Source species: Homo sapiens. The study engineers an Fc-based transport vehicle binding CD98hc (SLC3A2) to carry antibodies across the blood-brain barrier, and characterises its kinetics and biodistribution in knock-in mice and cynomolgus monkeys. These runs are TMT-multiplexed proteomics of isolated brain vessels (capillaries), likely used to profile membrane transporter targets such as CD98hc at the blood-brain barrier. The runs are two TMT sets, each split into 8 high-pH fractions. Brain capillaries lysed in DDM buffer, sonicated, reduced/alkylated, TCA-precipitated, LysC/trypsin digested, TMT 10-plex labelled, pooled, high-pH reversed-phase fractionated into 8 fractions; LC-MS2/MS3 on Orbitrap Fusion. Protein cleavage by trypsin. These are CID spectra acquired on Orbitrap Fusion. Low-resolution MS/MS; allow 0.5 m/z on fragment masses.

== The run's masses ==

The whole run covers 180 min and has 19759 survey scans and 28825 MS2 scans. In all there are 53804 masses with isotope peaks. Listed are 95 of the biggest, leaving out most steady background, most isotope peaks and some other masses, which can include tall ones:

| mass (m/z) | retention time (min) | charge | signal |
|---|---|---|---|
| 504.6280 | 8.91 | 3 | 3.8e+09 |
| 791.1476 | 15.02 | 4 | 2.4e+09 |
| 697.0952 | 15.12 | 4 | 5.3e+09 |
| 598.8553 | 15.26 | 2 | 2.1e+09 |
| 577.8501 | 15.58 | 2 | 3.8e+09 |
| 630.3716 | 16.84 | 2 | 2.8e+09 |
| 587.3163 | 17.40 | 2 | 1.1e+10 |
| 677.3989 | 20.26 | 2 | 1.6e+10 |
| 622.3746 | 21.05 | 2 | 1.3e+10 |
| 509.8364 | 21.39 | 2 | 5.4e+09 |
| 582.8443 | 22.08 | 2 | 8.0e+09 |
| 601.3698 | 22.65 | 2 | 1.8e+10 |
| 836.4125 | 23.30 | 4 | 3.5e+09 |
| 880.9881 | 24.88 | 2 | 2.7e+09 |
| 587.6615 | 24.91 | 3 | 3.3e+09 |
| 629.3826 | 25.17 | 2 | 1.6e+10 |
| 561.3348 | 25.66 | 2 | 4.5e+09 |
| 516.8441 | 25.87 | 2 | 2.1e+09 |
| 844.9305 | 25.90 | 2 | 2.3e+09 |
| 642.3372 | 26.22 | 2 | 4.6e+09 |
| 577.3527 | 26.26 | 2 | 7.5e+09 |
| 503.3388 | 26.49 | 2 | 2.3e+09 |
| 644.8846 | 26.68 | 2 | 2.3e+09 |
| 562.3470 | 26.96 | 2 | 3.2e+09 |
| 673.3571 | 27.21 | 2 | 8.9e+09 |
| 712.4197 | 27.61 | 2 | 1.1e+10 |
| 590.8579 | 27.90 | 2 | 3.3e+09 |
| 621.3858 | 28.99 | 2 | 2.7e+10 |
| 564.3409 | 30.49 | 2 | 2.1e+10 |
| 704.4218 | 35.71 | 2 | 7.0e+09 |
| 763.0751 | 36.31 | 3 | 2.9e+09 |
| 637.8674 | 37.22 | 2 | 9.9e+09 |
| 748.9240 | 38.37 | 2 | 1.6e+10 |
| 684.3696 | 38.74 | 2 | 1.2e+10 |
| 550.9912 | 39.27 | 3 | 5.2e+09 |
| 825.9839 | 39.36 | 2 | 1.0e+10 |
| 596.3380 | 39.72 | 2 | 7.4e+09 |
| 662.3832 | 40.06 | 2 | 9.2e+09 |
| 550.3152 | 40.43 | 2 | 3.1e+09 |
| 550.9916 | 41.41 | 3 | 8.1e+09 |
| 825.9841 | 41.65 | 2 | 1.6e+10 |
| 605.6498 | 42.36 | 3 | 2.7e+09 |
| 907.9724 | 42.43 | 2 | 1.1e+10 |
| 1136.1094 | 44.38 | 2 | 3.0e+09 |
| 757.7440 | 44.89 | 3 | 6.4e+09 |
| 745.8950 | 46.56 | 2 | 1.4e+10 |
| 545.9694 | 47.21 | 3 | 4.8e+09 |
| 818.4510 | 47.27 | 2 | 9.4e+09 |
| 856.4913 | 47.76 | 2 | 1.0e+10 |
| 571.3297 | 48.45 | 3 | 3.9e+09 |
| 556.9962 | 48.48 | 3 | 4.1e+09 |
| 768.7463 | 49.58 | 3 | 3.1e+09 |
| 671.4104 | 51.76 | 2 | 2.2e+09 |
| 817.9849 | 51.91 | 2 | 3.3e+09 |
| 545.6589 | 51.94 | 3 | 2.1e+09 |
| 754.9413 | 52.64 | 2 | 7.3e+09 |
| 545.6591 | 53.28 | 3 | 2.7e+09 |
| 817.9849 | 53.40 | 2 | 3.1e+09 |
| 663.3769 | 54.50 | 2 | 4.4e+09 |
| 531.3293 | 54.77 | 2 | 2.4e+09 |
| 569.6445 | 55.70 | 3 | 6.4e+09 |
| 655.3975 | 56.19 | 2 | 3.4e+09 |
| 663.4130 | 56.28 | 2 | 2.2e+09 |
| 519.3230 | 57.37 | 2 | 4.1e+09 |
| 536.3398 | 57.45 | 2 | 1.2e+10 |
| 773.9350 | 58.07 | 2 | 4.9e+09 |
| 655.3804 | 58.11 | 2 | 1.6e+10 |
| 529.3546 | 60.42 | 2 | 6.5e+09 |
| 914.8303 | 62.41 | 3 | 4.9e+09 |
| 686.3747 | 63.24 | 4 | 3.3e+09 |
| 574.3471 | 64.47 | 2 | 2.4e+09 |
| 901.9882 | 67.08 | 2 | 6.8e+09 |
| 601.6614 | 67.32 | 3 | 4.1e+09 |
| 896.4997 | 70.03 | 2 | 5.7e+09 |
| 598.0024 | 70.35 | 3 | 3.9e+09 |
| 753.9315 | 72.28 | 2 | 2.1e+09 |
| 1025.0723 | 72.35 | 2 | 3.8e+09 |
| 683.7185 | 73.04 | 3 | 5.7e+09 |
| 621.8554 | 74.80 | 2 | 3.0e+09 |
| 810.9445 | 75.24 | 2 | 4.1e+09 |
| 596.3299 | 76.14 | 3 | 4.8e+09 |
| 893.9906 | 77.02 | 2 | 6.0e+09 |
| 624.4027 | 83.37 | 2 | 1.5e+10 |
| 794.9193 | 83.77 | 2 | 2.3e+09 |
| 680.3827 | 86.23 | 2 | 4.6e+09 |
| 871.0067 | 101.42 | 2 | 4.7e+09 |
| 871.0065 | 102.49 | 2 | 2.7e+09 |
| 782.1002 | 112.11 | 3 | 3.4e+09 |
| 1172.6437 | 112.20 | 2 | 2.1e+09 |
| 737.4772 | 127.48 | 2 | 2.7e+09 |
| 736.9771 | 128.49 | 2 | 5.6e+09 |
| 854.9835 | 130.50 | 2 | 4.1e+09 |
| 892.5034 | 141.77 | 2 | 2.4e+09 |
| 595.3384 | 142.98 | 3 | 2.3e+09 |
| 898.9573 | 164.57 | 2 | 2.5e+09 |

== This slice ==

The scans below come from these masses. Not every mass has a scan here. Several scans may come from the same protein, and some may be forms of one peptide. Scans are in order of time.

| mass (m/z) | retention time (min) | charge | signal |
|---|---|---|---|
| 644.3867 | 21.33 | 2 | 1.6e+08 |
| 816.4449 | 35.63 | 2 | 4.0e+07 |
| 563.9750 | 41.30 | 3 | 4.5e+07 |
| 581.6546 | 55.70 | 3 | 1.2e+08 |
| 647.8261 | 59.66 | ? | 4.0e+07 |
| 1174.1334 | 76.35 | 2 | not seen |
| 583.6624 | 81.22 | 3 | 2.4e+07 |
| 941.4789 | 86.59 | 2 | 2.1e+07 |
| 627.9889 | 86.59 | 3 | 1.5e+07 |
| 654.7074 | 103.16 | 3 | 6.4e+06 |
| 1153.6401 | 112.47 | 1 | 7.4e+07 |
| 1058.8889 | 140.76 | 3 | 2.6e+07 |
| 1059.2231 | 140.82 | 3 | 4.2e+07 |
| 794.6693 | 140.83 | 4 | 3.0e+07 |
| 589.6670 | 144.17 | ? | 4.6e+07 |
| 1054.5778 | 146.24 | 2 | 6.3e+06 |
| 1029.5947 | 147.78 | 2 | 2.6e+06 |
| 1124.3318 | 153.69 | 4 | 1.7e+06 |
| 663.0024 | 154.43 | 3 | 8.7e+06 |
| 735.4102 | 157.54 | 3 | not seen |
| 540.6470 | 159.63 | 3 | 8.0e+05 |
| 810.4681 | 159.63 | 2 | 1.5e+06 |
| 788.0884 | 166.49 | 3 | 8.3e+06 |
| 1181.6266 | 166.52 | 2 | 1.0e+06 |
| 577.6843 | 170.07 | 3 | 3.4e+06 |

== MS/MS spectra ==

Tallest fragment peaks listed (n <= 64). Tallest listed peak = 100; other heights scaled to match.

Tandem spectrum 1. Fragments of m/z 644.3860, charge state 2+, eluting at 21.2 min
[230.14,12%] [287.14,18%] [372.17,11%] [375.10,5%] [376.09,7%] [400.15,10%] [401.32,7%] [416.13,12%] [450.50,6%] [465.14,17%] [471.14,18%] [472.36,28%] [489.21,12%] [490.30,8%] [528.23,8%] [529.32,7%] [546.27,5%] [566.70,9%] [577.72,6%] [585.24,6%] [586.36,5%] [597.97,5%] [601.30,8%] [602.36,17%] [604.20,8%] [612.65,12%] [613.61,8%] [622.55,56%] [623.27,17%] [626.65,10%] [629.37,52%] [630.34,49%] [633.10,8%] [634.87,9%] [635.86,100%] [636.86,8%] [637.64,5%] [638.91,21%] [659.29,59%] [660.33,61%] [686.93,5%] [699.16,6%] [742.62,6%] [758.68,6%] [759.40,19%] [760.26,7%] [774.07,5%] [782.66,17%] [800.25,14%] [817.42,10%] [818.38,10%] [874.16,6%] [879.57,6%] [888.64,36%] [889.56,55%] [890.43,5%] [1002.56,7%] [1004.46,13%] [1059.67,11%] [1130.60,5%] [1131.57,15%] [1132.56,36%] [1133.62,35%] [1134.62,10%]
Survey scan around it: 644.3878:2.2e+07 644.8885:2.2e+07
Hits:
1. [+229.1629]-GIAGTP[+15.9949]GP[+15.9949]K[+229.1629] 90%
Protein: Collagen alpha-2(V) chain (COL5A2, P05997)
What each peak is:
  287.14 b1
  372.17 a2
  376.09 y1
  400.15 b2
  471.14 b3
  472.36 y2-NH3
  489.21 y2
  546.27 y3
  601.30 a5
  629.37 b5
  659.29 y4
  817.42 y6
  888.64 y7

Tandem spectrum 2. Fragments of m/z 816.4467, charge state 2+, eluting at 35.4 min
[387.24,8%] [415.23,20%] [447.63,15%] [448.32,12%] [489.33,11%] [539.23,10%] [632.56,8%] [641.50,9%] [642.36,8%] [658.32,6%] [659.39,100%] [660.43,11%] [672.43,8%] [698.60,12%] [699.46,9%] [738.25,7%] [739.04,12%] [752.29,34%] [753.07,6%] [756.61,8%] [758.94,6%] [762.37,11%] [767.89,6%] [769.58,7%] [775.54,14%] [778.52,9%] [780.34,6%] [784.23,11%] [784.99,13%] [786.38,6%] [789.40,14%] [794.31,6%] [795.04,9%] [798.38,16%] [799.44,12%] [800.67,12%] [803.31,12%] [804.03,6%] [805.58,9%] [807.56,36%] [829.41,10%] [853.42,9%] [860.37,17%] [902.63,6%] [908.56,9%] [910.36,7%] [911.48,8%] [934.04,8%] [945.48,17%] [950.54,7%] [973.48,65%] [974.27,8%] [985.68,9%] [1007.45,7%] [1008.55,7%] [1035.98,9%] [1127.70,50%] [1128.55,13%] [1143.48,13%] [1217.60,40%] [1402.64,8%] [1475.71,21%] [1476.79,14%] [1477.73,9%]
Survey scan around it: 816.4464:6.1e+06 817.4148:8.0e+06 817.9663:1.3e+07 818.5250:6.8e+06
Hits:
1. [+229.1629]-GQP[+15.9949]GSMGLP[+15.9949]GP[+15.9949]K[+229.1629] 65%
2. anything else 35%
Protein: Collagen alpha-2(V) chain (COL5A2, P05997), if the peptide is right
What each peak is:
  387.24 a2
  415.23 b2
  489.33 y2
  659.39 y4
  660.43 y4 isotope
  672.43 b5
  786.38 b6-NH3
  803.31 b6
  807.56 precursor-H2O++
  829.41 y6
  860.37 b7
  945.48 a8
  973.48 b8
  1143.48 b10
  1217.60 y10

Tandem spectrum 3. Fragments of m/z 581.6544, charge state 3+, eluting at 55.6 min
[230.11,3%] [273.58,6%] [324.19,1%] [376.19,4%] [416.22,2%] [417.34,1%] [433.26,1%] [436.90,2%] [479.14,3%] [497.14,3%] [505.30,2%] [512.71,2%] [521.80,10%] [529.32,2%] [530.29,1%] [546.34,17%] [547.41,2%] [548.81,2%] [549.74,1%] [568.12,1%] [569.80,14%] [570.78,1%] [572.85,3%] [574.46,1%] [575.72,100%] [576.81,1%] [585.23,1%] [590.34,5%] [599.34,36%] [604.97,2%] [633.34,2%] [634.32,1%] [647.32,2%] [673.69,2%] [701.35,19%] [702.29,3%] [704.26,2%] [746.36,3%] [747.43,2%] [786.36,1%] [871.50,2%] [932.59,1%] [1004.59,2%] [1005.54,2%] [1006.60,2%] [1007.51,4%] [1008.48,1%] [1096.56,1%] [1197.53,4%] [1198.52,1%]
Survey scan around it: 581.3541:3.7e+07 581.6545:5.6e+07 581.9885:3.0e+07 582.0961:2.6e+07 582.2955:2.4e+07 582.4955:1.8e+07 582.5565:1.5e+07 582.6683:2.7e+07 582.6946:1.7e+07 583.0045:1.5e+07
Hits:
1. [+229.1629]-GMP[+15.9949]GLP[+15.9949]GPAGTP[+15.9949]GK[+229.1629] 65%
2. [+229.1629]-GM[+15.9949]PGLP[+15.9949]GPAGTP[+15.9949]GK[+229.1629] 10%
3. anything else 25%
Protein: Collagen alpha-2(V) chain (COL5A2, P05997), if the peptide is right
What each peak is, taking the likeliest candidate:
  273.58 y3++
  376.19 y1
  521.80 y9++
  529.32 y3-NH3
  546.34 y3
  547.41 y3 isotope
  548.81 b10++
  569.80 y10-NH3++ or y10-H2O++
  575.72 precursor-H2O+++
  590.34 b11-H2O++
  599.34 b11++
  701.35 b5
  702.29 b5 isotope
  704.26 y5
  1197.53 b11
  1198.52 b11 isotope

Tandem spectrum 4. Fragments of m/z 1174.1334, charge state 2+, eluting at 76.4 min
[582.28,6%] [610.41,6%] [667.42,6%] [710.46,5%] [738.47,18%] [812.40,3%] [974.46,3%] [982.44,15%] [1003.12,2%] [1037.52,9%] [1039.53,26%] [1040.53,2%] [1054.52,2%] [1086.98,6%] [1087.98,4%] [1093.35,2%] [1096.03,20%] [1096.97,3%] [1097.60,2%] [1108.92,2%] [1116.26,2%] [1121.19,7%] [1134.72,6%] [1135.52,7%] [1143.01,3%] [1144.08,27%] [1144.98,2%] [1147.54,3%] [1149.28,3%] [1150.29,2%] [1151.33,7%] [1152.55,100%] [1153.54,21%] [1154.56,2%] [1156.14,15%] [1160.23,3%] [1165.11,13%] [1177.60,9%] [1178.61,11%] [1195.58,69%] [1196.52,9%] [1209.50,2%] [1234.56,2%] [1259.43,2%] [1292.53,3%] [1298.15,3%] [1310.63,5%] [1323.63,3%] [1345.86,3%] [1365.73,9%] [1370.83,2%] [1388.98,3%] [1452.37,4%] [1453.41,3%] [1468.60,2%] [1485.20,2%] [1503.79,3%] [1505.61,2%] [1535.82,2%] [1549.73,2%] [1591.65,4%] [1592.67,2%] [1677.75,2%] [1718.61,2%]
Hits:
1. [+229.1629]-LGPLGAP[+15.9949]GEDGRP[+15.9949]GPP[+15.9949]GSIGIR 70%
2. anything else 30%
Protein: Collagen alpha-2(V) chain (COL5A2, P05997), if the peptide is right
What each peak is:
  582.28 a4
  610.41 b4
  667.42 b5
  710.46 a6
  738.47 b6
  812.40 y8
  974.46 y20++
  982.44 y10
  1003.12 y21++
  1037.52 b9
  1152.55 b10
  1153.54 b10 isotope
  1165.11 precursor-H2O++
  1177.60 y12-H2O
  1178.61 y12-NH3
  1195.58 y12
  1196.52 y12 isotope
  1209.50 b11
  1292.53 y13-H2O
  1310.63 y13
  1365.73 b12
  1535.82 b14
  1591.65 y16-H2O

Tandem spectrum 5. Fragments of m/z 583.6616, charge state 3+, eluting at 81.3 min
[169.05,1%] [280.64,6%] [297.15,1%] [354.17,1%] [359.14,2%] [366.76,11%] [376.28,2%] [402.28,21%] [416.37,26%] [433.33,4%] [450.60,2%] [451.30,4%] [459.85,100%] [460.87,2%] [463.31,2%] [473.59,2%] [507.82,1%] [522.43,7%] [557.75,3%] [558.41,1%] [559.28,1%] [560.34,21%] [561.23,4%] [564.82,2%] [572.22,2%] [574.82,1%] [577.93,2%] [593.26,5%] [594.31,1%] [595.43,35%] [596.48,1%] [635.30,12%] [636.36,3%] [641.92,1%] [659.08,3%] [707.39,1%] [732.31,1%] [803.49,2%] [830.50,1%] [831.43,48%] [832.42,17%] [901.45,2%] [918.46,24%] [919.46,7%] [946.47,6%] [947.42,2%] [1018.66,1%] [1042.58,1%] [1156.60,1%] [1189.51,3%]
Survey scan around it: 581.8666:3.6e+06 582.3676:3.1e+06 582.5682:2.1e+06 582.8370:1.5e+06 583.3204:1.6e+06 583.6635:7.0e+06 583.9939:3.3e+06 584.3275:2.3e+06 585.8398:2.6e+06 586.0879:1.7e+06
Hits:
1. [+229.1629]-YGGQPVPNFPSK[+229.1629] 99%
Protein: Filamin-A (FLNA, P21333)
What each peak is:
  280.64 y3++
  366.76 b5++
  402.28 y5-H2O++
  416.37 b6++
  459.85 y6++
  557.75 y8++
  560.34 y3
  561.23 y3 isotope
  577.93 precursor-H2O+++
  595.43 b9++
  635.30 b4
  636.36 b4 isotope
  831.43 b6
  832.42 b6 isotope
  918.46 y6
  919.46 y6 isotope
  1189.51 b9

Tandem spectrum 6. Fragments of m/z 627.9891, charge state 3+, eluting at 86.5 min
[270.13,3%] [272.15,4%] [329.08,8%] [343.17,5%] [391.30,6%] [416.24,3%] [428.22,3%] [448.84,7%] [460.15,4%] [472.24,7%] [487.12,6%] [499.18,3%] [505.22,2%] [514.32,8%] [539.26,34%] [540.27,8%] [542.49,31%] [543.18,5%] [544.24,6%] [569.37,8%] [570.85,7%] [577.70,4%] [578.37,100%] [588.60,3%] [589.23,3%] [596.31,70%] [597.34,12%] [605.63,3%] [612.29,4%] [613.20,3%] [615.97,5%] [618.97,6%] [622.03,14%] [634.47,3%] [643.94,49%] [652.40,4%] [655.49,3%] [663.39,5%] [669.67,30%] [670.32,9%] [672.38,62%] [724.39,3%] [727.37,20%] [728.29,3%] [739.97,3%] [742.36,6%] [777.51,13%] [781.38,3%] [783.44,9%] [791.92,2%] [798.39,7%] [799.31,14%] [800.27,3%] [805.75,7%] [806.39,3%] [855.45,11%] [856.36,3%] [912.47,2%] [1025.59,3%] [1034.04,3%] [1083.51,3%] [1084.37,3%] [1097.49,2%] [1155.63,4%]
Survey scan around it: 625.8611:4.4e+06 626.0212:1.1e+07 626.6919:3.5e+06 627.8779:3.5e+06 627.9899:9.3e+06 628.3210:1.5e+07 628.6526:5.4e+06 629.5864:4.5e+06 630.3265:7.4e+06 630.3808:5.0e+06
Hits:
1. [+229.1629]-GEAGPTGPMGAMGPLGPR 99%
Protein: Collagen alpha-2(V) chain (COL5A2, P05997)
What each peak is:
  270.13 y5++
  272.15 y2
  329.08 y3
  416.24 b2
  428.22 y9++
  514.32 b9++
  539.26 y5
  540.27 y5 isotope
  542.49 y11++
  544.24 b4
  569.37 b11-H2O++
  570.85 y12++
  578.37 b11++
  596.31 y6
  597.34 y6 isotope
  622.03 precursor-H2O+++
  643.94 b12++
  669.67 y14++
  672.38 b13++
  724.39 b6-H2O
  727.37 y7
  728.29 y7 isotope
  742.36 b6
  777.51 b15++
  799.31 b7
  800.27 b7 isotope
  855.45 y9
  856.36 y9 isotope
  1083.51 y11
  1155.63 b11

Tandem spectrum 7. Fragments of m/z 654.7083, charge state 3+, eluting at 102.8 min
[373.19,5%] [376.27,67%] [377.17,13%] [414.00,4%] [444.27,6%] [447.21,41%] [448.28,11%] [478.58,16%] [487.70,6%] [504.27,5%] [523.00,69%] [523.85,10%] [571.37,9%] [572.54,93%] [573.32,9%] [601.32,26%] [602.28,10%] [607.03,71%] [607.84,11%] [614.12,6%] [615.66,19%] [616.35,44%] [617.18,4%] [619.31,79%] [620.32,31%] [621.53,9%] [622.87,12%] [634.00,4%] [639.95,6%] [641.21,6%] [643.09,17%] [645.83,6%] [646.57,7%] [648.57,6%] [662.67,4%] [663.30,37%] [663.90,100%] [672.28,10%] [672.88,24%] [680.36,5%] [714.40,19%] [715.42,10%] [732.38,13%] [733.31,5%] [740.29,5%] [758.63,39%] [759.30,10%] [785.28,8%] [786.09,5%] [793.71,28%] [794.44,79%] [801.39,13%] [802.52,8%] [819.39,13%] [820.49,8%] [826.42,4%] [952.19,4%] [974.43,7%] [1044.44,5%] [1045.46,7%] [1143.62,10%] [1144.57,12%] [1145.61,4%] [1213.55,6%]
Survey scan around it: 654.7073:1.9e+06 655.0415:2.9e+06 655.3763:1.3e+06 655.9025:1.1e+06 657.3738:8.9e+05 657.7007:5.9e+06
Hits:
1. [+229.1629]-VNQPASFAVSLN[+0.9840]GAK[+229.1629] 99%
Protein: Filamin-A (FLNA, P21333)
What each peak is:
  376.27 y1
  377.17 y1 isotope
  447.21 y2
  448.28 y2 isotope
  504.27 y3
  523.00 b8++
  571.37 b3
  572.54 b9++
  601.32 y4-H2O
  607.03 b10-H2O++
  615.66 b10++
  619.31 y4
  620.32 y4 isotope
  663.30 b11-H2O++
  672.28 b11++
  714.40 y5-H2O
  715.42 y5-H2O isotope
  732.38 y5
  733.31 y5 isotope
  758.63 b13++
  793.71 b14++
  801.39 y6-H2O
  802.52 y6-H2O isotope
  819.39 y6
  820.49 y6 isotope
  826.42 b6
  1044.44 b8
  1143.62 b9
  1213.55 b10-NH3

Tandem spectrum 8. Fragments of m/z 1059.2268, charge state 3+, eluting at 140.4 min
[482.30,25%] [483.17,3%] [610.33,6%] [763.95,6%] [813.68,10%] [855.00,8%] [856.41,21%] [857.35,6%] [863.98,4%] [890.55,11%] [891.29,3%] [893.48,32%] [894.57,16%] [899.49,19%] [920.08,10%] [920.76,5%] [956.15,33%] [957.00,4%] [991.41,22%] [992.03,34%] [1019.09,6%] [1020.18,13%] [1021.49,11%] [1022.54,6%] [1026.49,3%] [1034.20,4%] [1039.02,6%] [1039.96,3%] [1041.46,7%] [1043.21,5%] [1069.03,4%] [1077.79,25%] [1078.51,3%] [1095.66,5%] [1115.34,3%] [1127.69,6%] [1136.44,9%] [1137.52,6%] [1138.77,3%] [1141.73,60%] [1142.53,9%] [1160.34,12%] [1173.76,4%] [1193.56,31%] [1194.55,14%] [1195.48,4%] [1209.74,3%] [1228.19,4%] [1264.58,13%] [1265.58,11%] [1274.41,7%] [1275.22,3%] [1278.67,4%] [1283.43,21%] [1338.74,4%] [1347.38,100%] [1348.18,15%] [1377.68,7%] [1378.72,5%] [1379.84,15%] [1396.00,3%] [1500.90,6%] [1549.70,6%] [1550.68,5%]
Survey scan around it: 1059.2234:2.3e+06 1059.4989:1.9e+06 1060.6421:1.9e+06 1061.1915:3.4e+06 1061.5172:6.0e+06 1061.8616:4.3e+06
Hits:
1. [+229.1629]-FGGEHVPNSPFQVTALAGDQPSVQPPLR isolated at M+1 90%
Protein: Filamin-A (FLNA, P21333)
What each peak is:
  482.30 y4
  483.17 y4 isotope
  610.33 y5
  763.95 b12++
  813.68 b13++
  855.00 b14-H2O++
  856.41 b6
  857.35 b6 isotope
  863.98 b14++
  890.55 b15-H2O++
  893.48 y8
  894.57 y8 isotope
  899.49 b15++
  956.15 b16++
  991.41 b17++
  1020.18 b18++
  1021.49 y9
  1022.54 y9 isotope
  1077.79 b19++
  1136.44 y10 or b9-H2O
  1141.73 b20++
  1160.34 y22++
  1193.56 y11
  1194.55 y11 isotope
  1209.74 y23++
  1264.58 y12
  1265.58 y12 isotope
  1278.67 y24++
  1283.43 b23++
  1347.38 b24++
  1377.68 y13
  1378.72 y13 isotope
  1500.90 b27++
  1549.70 y15
  1550.68 y15 isotope

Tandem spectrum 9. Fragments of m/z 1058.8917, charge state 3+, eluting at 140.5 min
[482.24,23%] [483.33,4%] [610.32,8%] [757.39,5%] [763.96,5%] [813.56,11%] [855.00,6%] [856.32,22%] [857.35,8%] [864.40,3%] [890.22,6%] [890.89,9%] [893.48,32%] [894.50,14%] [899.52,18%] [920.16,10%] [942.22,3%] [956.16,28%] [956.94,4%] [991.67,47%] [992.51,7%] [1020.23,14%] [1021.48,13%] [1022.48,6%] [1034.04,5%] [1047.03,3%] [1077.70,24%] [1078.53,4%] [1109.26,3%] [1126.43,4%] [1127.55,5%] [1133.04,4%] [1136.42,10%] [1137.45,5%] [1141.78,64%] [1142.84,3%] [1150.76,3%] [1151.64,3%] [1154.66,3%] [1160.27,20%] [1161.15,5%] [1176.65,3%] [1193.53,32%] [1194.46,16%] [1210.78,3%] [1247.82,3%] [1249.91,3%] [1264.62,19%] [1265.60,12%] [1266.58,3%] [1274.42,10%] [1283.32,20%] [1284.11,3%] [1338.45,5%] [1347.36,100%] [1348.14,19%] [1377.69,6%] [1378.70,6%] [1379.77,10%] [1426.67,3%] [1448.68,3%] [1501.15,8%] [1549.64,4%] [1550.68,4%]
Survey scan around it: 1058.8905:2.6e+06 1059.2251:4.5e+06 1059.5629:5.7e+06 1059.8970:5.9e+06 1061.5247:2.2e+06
Hits:
1. [+229.1629]-FGGEHVPNSPFQVTALAGDQPSVQPPLR 99%
Protein: Filamin-A (FLNA, P21333)
What each peak is:
  482.24 y4
  483.33 y4 isotope
  610.32 y5
  757.39 b5
  763.96 b12++
  813.56 b13++
  856.32 b6
  857.35 b6 isotope
  890.89 b15-NH3++ or b15-H2O++
  893.48 y8
  894.50 y8 isotope
  899.52 b15++
  956.16 b16++
  991.67 b17++
  1020.23 b18++
  1021.48 y9
  1022.48 y9 isotope
  1077.70 b19++
  1136.42 y10 or b9-H2O
  1141.78 b20++
  1160.27 y22++
  1193.53 y11
  1194.46 y11 isotope
  1264.62 y12
  1265.60 y12 isotope
  1283.32 b23++
  1347.36 b24++
  1377.69 y13
  1378.70 y13 isotope
  1448.68 y14
  1549.64 y15
  1550.68 y15 isotope

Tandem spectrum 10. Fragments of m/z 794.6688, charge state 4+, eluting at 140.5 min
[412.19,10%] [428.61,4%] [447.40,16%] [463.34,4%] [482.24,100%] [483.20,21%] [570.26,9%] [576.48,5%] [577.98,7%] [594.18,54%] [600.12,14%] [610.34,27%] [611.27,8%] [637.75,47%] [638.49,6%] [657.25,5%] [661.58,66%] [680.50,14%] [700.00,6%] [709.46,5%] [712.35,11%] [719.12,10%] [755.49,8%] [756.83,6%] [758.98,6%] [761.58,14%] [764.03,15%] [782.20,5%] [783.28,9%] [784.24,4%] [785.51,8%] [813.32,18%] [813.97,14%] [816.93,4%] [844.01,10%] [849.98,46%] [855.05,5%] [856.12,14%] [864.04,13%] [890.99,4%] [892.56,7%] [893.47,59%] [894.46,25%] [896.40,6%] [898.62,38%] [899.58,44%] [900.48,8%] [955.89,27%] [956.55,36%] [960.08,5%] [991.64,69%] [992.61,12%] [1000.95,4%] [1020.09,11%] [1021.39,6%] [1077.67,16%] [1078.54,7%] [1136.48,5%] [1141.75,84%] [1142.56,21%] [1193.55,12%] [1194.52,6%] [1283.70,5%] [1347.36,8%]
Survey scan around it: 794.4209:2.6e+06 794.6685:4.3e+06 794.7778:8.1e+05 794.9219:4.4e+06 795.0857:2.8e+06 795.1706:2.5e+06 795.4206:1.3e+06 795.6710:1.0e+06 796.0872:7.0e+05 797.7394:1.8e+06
Hits:
1. [+229.1629]-FGGEHVPNSPFQVTALAGDQPSVQPPLR isolated at M+1 90%
Protein: Filamin-A (FLNA, P21333)
What each peak is:
  447.40 y8++
  463.34 a3
  482.24 y4
  483.20 y4 isotope
  577.98 b9++
  610.34 y5
  611.27 y5 isotope
  700.00 b11++
  709.46 y6
  764.03 b12++
  813.32 b13++
  855.05 b14-H2O++
  864.04 b14++
  893.47 y8
  894.46 y8 isotope
  899.58 b15++
  955.89 b16++
  991.64 b17++
  1020.09 b18++
  1021.39 y9
  1077.67 b19++
  1141.75 b20++
  1193.55 y11
  1194.52 y11 isotope
  1347.36 b24++

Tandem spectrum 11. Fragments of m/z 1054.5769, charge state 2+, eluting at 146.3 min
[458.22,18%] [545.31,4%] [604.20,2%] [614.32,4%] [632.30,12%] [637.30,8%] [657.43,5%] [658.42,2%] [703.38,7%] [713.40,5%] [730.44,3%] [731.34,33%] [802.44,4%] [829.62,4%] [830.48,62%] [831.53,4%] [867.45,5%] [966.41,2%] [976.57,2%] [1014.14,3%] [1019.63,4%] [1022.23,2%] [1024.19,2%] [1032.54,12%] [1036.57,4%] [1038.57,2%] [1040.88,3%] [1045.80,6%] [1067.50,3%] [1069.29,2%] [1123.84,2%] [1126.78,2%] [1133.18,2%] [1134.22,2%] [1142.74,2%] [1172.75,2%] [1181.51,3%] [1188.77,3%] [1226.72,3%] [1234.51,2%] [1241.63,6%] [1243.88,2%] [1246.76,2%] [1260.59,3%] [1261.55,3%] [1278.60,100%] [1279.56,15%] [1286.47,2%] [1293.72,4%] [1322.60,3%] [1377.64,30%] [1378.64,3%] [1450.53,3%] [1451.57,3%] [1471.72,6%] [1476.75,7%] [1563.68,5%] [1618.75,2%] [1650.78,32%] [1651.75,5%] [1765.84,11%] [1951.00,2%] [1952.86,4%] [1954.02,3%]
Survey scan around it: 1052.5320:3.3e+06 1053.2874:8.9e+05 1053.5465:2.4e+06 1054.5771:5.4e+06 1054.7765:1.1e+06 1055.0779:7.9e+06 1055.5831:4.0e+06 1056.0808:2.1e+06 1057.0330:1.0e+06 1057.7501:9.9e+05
Hits:
1. [+229.1629]-LDSSVVPNTVTEFTITR 99%
Protein: Tenascin-R (TNR, Q92752)
What each peak is:
  458.22 b2
  545.31 b3
  604.20 a4
  614.32 b4-H2O
  632.30 b4
  637.30 y5
  703.38 a5
  713.40 b5-H2O
  731.34 b5
  802.44 a6
  830.48 b6
  831.53 b6 isotope
  867.45 y7
  966.41 y8
  1067.50 y9
  1181.51 y10
  1241.63 b10
  1260.59 y11-H2O
  1278.60 y11
  1279.56 y11 isotope
  1377.64 y12
  1378.64 y12 isotope
  1471.72 b12
  1476.75 y13
  1563.68 y14
  1618.75 b13
  1650.78 y15
  1651.75 y15 isotope
  1765.84 y16

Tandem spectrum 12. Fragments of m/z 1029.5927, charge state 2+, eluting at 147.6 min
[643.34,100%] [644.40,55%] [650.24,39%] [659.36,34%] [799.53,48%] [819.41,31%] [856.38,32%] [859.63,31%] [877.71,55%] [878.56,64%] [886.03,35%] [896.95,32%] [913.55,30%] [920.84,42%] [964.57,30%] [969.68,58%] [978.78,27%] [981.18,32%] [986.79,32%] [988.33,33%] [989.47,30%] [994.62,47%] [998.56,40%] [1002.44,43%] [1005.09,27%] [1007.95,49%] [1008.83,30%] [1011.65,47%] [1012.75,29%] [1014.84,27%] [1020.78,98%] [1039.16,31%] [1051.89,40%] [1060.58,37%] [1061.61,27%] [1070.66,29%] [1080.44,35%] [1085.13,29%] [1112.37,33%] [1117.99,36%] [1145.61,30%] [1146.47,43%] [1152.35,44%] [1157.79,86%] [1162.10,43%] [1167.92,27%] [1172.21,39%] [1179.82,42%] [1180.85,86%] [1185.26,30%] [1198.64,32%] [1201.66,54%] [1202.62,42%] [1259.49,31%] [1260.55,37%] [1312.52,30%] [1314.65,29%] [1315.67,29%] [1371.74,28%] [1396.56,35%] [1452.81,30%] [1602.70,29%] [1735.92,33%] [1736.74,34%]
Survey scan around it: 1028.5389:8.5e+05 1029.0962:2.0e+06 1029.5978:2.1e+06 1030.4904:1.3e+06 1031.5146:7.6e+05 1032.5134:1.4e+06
Hits:
1. [+229.1629]-DFNHINVELSLLGK[+229.1629] isolated at M+1 35%
2. anything else 65%
Protein: Large ribosomal subunit protein uL6 (RPL9, P32969), if the peptide is right
What each peak is:
  659.36 y4
  856.38 b5
  859.63 y6
  988.33 y7
  1070.66 y8-NH3
  1198.64 b8
  1201.66 y9
  1202.62 y9 isotope
  1314.65 y10
  1315.67 y10 isotope

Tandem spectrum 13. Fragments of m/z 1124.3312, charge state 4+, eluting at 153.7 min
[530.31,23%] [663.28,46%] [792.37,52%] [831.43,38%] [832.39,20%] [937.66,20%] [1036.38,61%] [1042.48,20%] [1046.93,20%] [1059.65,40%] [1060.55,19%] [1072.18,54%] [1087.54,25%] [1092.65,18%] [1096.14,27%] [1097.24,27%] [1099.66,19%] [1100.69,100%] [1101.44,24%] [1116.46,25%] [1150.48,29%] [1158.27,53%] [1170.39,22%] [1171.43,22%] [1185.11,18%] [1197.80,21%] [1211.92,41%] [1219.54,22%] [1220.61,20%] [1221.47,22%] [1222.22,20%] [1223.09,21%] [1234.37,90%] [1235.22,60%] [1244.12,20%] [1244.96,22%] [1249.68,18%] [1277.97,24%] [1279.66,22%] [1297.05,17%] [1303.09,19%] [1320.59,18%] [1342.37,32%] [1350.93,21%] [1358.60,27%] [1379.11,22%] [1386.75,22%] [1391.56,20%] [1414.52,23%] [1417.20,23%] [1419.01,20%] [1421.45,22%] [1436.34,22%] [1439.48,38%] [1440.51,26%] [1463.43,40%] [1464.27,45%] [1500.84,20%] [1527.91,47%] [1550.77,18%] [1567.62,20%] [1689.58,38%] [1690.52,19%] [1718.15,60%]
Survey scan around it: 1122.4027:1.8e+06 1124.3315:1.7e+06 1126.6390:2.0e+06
Hits:
1. [+229.1629]-YGGQPVPNFPSK[+229.1629]LQVEPAVDTSGVQC[+57.0215]YGPGIEGQGVFR isolated at M+1 90%
Protein: Filamin-A (FLNA, P21333)
What each peak is:
  530.31 y10++
  663.28 y6
  792.37 y7
  831.43 b6
  832.39 b6 isotope
  1036.38 b15++
  1042.48 b8
  1059.65 y10
  1060.55 y10 isotope
  1100.69 b16++
  1116.46 y11
  1211.92 y23++
  1234.37 b19++
  1279.66 y12
  1342.37 b21++
  1414.52 b23++
  1439.48 y13
  1440.51 y13 isotope
  1464.27 b24++
  1527.91 b25++
  1567.62 y14
  1689.58 b27++
  1718.15 b28++

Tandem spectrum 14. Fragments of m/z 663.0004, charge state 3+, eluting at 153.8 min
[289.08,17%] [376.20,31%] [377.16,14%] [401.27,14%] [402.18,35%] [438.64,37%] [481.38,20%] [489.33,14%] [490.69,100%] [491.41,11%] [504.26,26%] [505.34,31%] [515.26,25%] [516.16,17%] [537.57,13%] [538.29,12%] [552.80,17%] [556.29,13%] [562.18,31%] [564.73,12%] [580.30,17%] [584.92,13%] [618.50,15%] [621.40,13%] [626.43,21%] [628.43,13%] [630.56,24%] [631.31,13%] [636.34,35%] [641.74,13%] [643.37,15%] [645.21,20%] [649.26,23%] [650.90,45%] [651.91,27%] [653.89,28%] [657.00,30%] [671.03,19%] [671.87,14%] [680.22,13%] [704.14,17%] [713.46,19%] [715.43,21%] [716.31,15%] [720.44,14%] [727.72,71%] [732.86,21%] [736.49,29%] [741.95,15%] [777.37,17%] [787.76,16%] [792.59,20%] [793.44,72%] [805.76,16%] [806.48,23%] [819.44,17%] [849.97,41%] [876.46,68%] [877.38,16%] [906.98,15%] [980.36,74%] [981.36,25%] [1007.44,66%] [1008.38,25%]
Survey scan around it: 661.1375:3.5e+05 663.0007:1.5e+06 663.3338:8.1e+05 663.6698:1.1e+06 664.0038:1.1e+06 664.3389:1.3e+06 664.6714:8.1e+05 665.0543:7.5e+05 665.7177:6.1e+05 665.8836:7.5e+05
Hits:
1. [+229.1629]-FEITVGMPFSSGADGSR 99%
Protein: Wolframin (WFS1, O76024)
What each peak is:
  490.69 y10++
  505.34 y5
  552.80 b8++
  556.29 y11++
  562.18 y6
  584.92 y12++
  626.43 b9++
  649.26 y7
  657.00 precursor-H2O+++
  713.46 b11++
  720.44 b4
  777.37 b13++
  805.76 y16++
  819.44 b5
  876.46 b6
  877.38 b6 isotope
  906.98 b16++
  980.36 y10
  981.36 y10 isotope
  1007.44 b7
  1008.38 b7 isotope

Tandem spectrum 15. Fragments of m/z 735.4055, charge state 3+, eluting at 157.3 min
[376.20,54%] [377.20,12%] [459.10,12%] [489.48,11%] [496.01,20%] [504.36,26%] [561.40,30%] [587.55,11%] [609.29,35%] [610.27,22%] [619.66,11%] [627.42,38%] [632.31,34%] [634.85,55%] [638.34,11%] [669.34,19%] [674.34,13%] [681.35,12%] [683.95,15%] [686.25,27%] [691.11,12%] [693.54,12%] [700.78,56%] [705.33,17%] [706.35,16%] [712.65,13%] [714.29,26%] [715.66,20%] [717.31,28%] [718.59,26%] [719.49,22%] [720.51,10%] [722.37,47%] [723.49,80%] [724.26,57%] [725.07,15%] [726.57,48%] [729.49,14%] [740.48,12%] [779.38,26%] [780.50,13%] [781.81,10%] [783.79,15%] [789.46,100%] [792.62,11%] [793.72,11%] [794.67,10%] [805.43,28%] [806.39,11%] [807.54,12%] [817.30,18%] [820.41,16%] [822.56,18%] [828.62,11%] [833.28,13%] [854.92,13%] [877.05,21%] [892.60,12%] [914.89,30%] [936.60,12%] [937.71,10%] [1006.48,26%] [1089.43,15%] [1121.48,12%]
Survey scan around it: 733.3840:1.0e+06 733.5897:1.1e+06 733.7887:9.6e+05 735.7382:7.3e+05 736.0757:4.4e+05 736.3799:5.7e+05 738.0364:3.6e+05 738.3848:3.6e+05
Hits: no peptide assigned

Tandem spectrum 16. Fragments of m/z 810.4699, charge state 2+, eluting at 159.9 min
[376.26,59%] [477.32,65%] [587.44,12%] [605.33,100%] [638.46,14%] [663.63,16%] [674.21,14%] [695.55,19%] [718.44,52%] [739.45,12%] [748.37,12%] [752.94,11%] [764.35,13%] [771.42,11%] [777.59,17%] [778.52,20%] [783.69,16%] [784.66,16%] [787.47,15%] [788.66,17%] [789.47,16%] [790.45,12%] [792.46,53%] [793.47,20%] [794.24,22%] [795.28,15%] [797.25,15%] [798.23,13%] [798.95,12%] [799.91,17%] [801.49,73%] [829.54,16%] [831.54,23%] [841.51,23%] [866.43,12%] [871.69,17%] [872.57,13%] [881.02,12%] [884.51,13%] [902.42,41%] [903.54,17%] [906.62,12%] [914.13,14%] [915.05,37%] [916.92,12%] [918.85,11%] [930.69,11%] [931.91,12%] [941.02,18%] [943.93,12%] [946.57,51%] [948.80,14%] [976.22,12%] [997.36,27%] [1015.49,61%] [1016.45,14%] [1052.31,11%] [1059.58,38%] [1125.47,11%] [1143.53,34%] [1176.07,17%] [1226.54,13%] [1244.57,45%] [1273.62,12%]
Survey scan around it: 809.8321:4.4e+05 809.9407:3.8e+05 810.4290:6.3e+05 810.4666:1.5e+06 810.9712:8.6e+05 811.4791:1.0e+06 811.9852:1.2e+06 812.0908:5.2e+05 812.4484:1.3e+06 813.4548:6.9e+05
Hits:
1. C[+57.0215]VSTLLDLIQTK[+229.1629] 99%
Protein: AP-2 complex subunit beta (AP2B1, P63010) (or a close relative)
What each peak is:
  376.26 y1
  477.32 y2
  605.33 y3
  674.21 b6
  718.44 y4
  771.42 b7-H2O
  801.49 precursor-H2O++
  831.54 y5
  884.51 b8-H2O
  902.42 b8
  903.54 b8 isotope
  946.57 y6
  1015.49 b9
  1016.45 b9 isotope
  1059.58 y7
  1125.47 b10-H2O
  1143.53 b10
  1226.54 b11-H2O
  1244.57 b11
  1273.62 y9

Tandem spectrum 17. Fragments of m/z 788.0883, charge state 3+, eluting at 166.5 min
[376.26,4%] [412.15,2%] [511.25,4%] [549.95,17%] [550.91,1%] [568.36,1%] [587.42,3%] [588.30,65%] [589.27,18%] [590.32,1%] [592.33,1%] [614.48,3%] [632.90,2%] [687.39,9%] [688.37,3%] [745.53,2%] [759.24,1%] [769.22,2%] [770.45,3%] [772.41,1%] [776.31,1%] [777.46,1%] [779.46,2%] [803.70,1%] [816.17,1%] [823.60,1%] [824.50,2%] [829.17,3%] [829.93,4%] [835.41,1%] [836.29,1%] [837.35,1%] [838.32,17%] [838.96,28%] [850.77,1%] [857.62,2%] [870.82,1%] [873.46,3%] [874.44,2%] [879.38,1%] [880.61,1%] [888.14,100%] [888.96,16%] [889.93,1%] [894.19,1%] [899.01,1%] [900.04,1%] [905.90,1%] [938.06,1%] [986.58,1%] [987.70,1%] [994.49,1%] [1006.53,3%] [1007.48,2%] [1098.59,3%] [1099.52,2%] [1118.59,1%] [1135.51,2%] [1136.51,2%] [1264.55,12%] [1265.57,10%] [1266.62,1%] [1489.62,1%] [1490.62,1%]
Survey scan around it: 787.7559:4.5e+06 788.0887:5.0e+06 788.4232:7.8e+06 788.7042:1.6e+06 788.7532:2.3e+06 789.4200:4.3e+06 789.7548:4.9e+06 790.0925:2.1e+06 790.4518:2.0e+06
Hits:
1. [+229.1629]-AFGSPFGLEEPQWVPDK[+229.1629] 99%
Protein: Zinc finger FYVE domain-containing protein 21 (ZFYVE21, Q9BQ24)
What each peak is:
  376.26 y1
  549.95 y7++
  588.30 y3
  589.27 y3 isotope
  614.48 y8++
  632.90 b10++
  687.39 y4
  688.37 y4 isotope
  745.53 b12++
  838.32 b13++
  873.46 y5
  874.44 y5 isotope
  888.14 b14++
  1006.53 b8
  1007.48 b8 isotope
  1098.59 y7
  1099.52 y7 isotope
  1264.55 b10
  1265.57 b10 isotope

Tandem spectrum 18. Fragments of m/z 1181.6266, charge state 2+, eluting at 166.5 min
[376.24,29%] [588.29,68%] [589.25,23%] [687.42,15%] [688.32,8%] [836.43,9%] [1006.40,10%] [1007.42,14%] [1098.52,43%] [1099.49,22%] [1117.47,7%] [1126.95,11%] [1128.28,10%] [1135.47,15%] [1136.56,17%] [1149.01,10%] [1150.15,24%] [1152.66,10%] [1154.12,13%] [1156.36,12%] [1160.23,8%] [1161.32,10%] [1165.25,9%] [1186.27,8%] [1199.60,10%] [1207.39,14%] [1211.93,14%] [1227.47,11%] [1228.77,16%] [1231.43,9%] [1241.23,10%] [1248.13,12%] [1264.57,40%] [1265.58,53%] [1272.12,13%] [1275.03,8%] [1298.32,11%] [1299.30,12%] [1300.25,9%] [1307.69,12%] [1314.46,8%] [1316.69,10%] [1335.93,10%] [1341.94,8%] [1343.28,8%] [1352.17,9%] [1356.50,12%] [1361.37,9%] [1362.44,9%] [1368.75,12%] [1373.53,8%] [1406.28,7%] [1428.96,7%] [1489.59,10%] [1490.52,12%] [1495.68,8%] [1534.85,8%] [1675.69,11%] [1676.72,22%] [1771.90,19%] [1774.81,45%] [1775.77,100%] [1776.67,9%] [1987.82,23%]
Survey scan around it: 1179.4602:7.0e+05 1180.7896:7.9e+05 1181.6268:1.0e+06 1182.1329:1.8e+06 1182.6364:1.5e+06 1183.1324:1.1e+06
The same neutral mass as scan 17, at another charge and at about the same time. The peaks in common include scan 17's b8, b10, y1, y3, y4 and y7.
Hits:
1. [+229.1629]-AFGSPFGLEEPQWVPDK[+229.1629] 99%
Protein: Zinc finger FYVE domain-containing protein 21 (ZFYVE21, Q9BQ24)
What each peak is:
  376.24 y1
  588.29 y3
  589.25 y3 isotope
  687.42 y4
  688.32 y4 isotope
  836.43 b6
  1006.40 b8
  1098.52 y7
  1099.49 y7 isotope
  1117.47 b9-H2O
  1135.47 b9
  1227.47 y8
  1264.57 b10
  1356.50 y9
  1489.59 b12
  1675.69 b13
  1774.81 b14

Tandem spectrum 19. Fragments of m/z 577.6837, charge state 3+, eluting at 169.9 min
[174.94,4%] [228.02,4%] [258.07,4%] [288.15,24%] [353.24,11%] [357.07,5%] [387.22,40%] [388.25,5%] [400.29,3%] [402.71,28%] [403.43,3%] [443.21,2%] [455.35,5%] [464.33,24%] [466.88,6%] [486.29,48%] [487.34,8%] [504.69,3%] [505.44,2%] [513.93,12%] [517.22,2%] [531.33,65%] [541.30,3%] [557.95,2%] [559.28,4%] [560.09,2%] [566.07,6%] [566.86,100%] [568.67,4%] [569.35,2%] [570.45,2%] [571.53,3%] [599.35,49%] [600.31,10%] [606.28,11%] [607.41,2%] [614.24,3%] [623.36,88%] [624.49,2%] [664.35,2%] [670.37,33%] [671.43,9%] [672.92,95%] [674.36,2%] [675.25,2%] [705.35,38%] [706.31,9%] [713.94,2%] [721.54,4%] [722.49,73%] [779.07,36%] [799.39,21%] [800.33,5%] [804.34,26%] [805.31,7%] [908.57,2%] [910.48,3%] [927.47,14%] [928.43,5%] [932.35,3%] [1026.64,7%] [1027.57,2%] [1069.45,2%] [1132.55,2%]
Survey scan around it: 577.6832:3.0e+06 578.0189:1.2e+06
Hits:
1. [+229.1629]-VNYVVQEAIVVIR 99%
Protein: AP-2 complex subunit beta (AP2B1, P63010)
What each peak is:
  174.94 y1
  288.15 y2
  353.24 b4++
  387.22 y3
  388.25 y3 isotope
  400.29 y7++
  402.71 b5++
  443.21 b2
  455.35 y8-H2O++
  464.33 y8++
  466.88 b6++
  486.29 y4
  487.34 y4 isotope
  513.93 y9++
  531.33 b7++
  557.95 b8-H2O++
  566.86 b8++
  599.35 y5
  600.31 y5 isotope
  606.28 b3
  607.41 b3 isotope
  623.36 b9++
  670.37 y6
  671.43 y6 isotope
  672.92 b10++
  705.35 b4
  706.31 b4 isotope
  722.49 b11++
  779.07 b12++
  799.39 y7
  800.33 y7 isotope
  804.34 b5
  805.31 b5 isotope
  910.48 y8-NH3
  927.47 y8
  928.43 y8 isotope
  932.35 b6
  1026.64 y9
  1027.57 y9 isotope
  1132.55 b8

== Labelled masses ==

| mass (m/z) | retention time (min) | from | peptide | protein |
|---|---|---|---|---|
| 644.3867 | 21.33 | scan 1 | [+229.1629]-GIAGTP[+15.9949]GP[+15.9949]K[+229.1629] | COL5A2 |
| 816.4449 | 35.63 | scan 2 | [+229.1629]-GQP[+15.9949]GSMGLP[+15.9949]GP[+15.9949]K[+229.1629] (uncertain) | COL5A2, if the peptide is right |
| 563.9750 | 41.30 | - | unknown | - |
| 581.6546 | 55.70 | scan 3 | [+229.1629]-GMP[+15.9949]GLP[+15.9949]GPAGTP[+15.9949]GK[+229.1629] (uncertain) | COL5A2, if the peptide is right |
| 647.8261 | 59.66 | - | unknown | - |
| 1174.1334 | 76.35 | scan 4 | [+229.1629]-LGPLGAP[+15.9949]GEDGRP[+15.9949]GPP[+15.9949]GSIGIR (uncertain) | COL5A2, if the peptide is right |
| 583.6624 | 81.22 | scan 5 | [+229.1629]-YGGQPVPNFPSK[+229.1629] | FLNA |
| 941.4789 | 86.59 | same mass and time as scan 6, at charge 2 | [+229.1629]-GEAGPTGPMGAMGPLGPR | COL5A2 |
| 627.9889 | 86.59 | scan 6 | [+229.1629]-GEAGPTGPMGAMGPLGPR | COL5A2 |
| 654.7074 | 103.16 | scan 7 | [+229.1629]-VNQPASFAVSLN[+0.9840]GAK[+229.1629] | FLNA |
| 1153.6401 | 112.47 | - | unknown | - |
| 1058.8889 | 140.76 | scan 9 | [+229.1629]-FGGEHVPNSPFQVTALAGDQPSVQPPLR | FLNA |
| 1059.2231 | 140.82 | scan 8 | [+229.1629]-FGGEHVPNSPFQVTALAGDQPSVQPPLR isolated at M+1 | FLNA |
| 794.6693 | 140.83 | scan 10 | [+229.1629]-FGGEHVPNSPFQVTALAGDQPSVQPPLR isolated at M+1 | FLNA |
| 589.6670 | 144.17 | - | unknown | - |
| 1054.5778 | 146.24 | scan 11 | [+229.1629]-LDSSVVPNTVTEFTITR | TNR |
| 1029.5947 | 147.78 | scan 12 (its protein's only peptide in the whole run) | [+229.1629]-DFNHINVELSLLGK[+229.1629] isolated at M+1 (only a guess) | RPL9, if the peptide is right (rests on one peptide) |
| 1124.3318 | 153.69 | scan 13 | [+229.1629]-YGGQPVPNFPSK[+229.1629]LQVEPAVDTSGVQC[+57.0215]YGPGIEGQGVFR isolated at M+1 | FLNA |
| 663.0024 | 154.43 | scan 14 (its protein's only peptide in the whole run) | [+229.1629]-FEITVGMPFSSGADGSR | WFS1 (rests on one peptide) |
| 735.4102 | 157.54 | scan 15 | unknown | - |
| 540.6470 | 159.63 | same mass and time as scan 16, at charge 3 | C[+57.0215]VSTLLDLIQTK[+229.1629] | AP2B1 (or a close relative) |
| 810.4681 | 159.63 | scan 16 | C[+57.0215]VSTLLDLIQTK[+229.1629] | AP2B1 (or a close relative) |
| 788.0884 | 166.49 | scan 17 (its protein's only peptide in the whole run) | [+229.1629]-AFGSPFGLEEPQWVPDK[+229.1629] | ZFYVE21 (rests on one peptide) |
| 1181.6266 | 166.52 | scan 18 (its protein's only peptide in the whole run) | [+229.1629]-AFGSPFGLEEPQWVPDK[+229.1629] | ZFYVE21 (rests on one peptide) |
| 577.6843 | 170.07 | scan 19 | [+229.1629]-VNYVVQEAIVVIR | AP2B1 |

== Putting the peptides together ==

- Scans 1 and 6: 2 peptides of Collagen alpha-2(V) chain (COL5A2, P05997). These scans cover residues 321-338 and 768-776 of its 1499 residues. Scans 2, 3 and 4 may belong here too.
- Scans 5, 7, 8, 9, 10 and 13: 4 peptides of Filamin-A (FLNA, P21333). These scans cover residues 1235-1272, 1726-1753 and 2347-2361 of its 2647 residues.
- Scans 16 and 19: 2 peptides of AP-2 complex subunit beta (AP2B1, P63010). These scans cover residues 391-415 of its 937 residues. 1 of the peptides could also come from a close relative.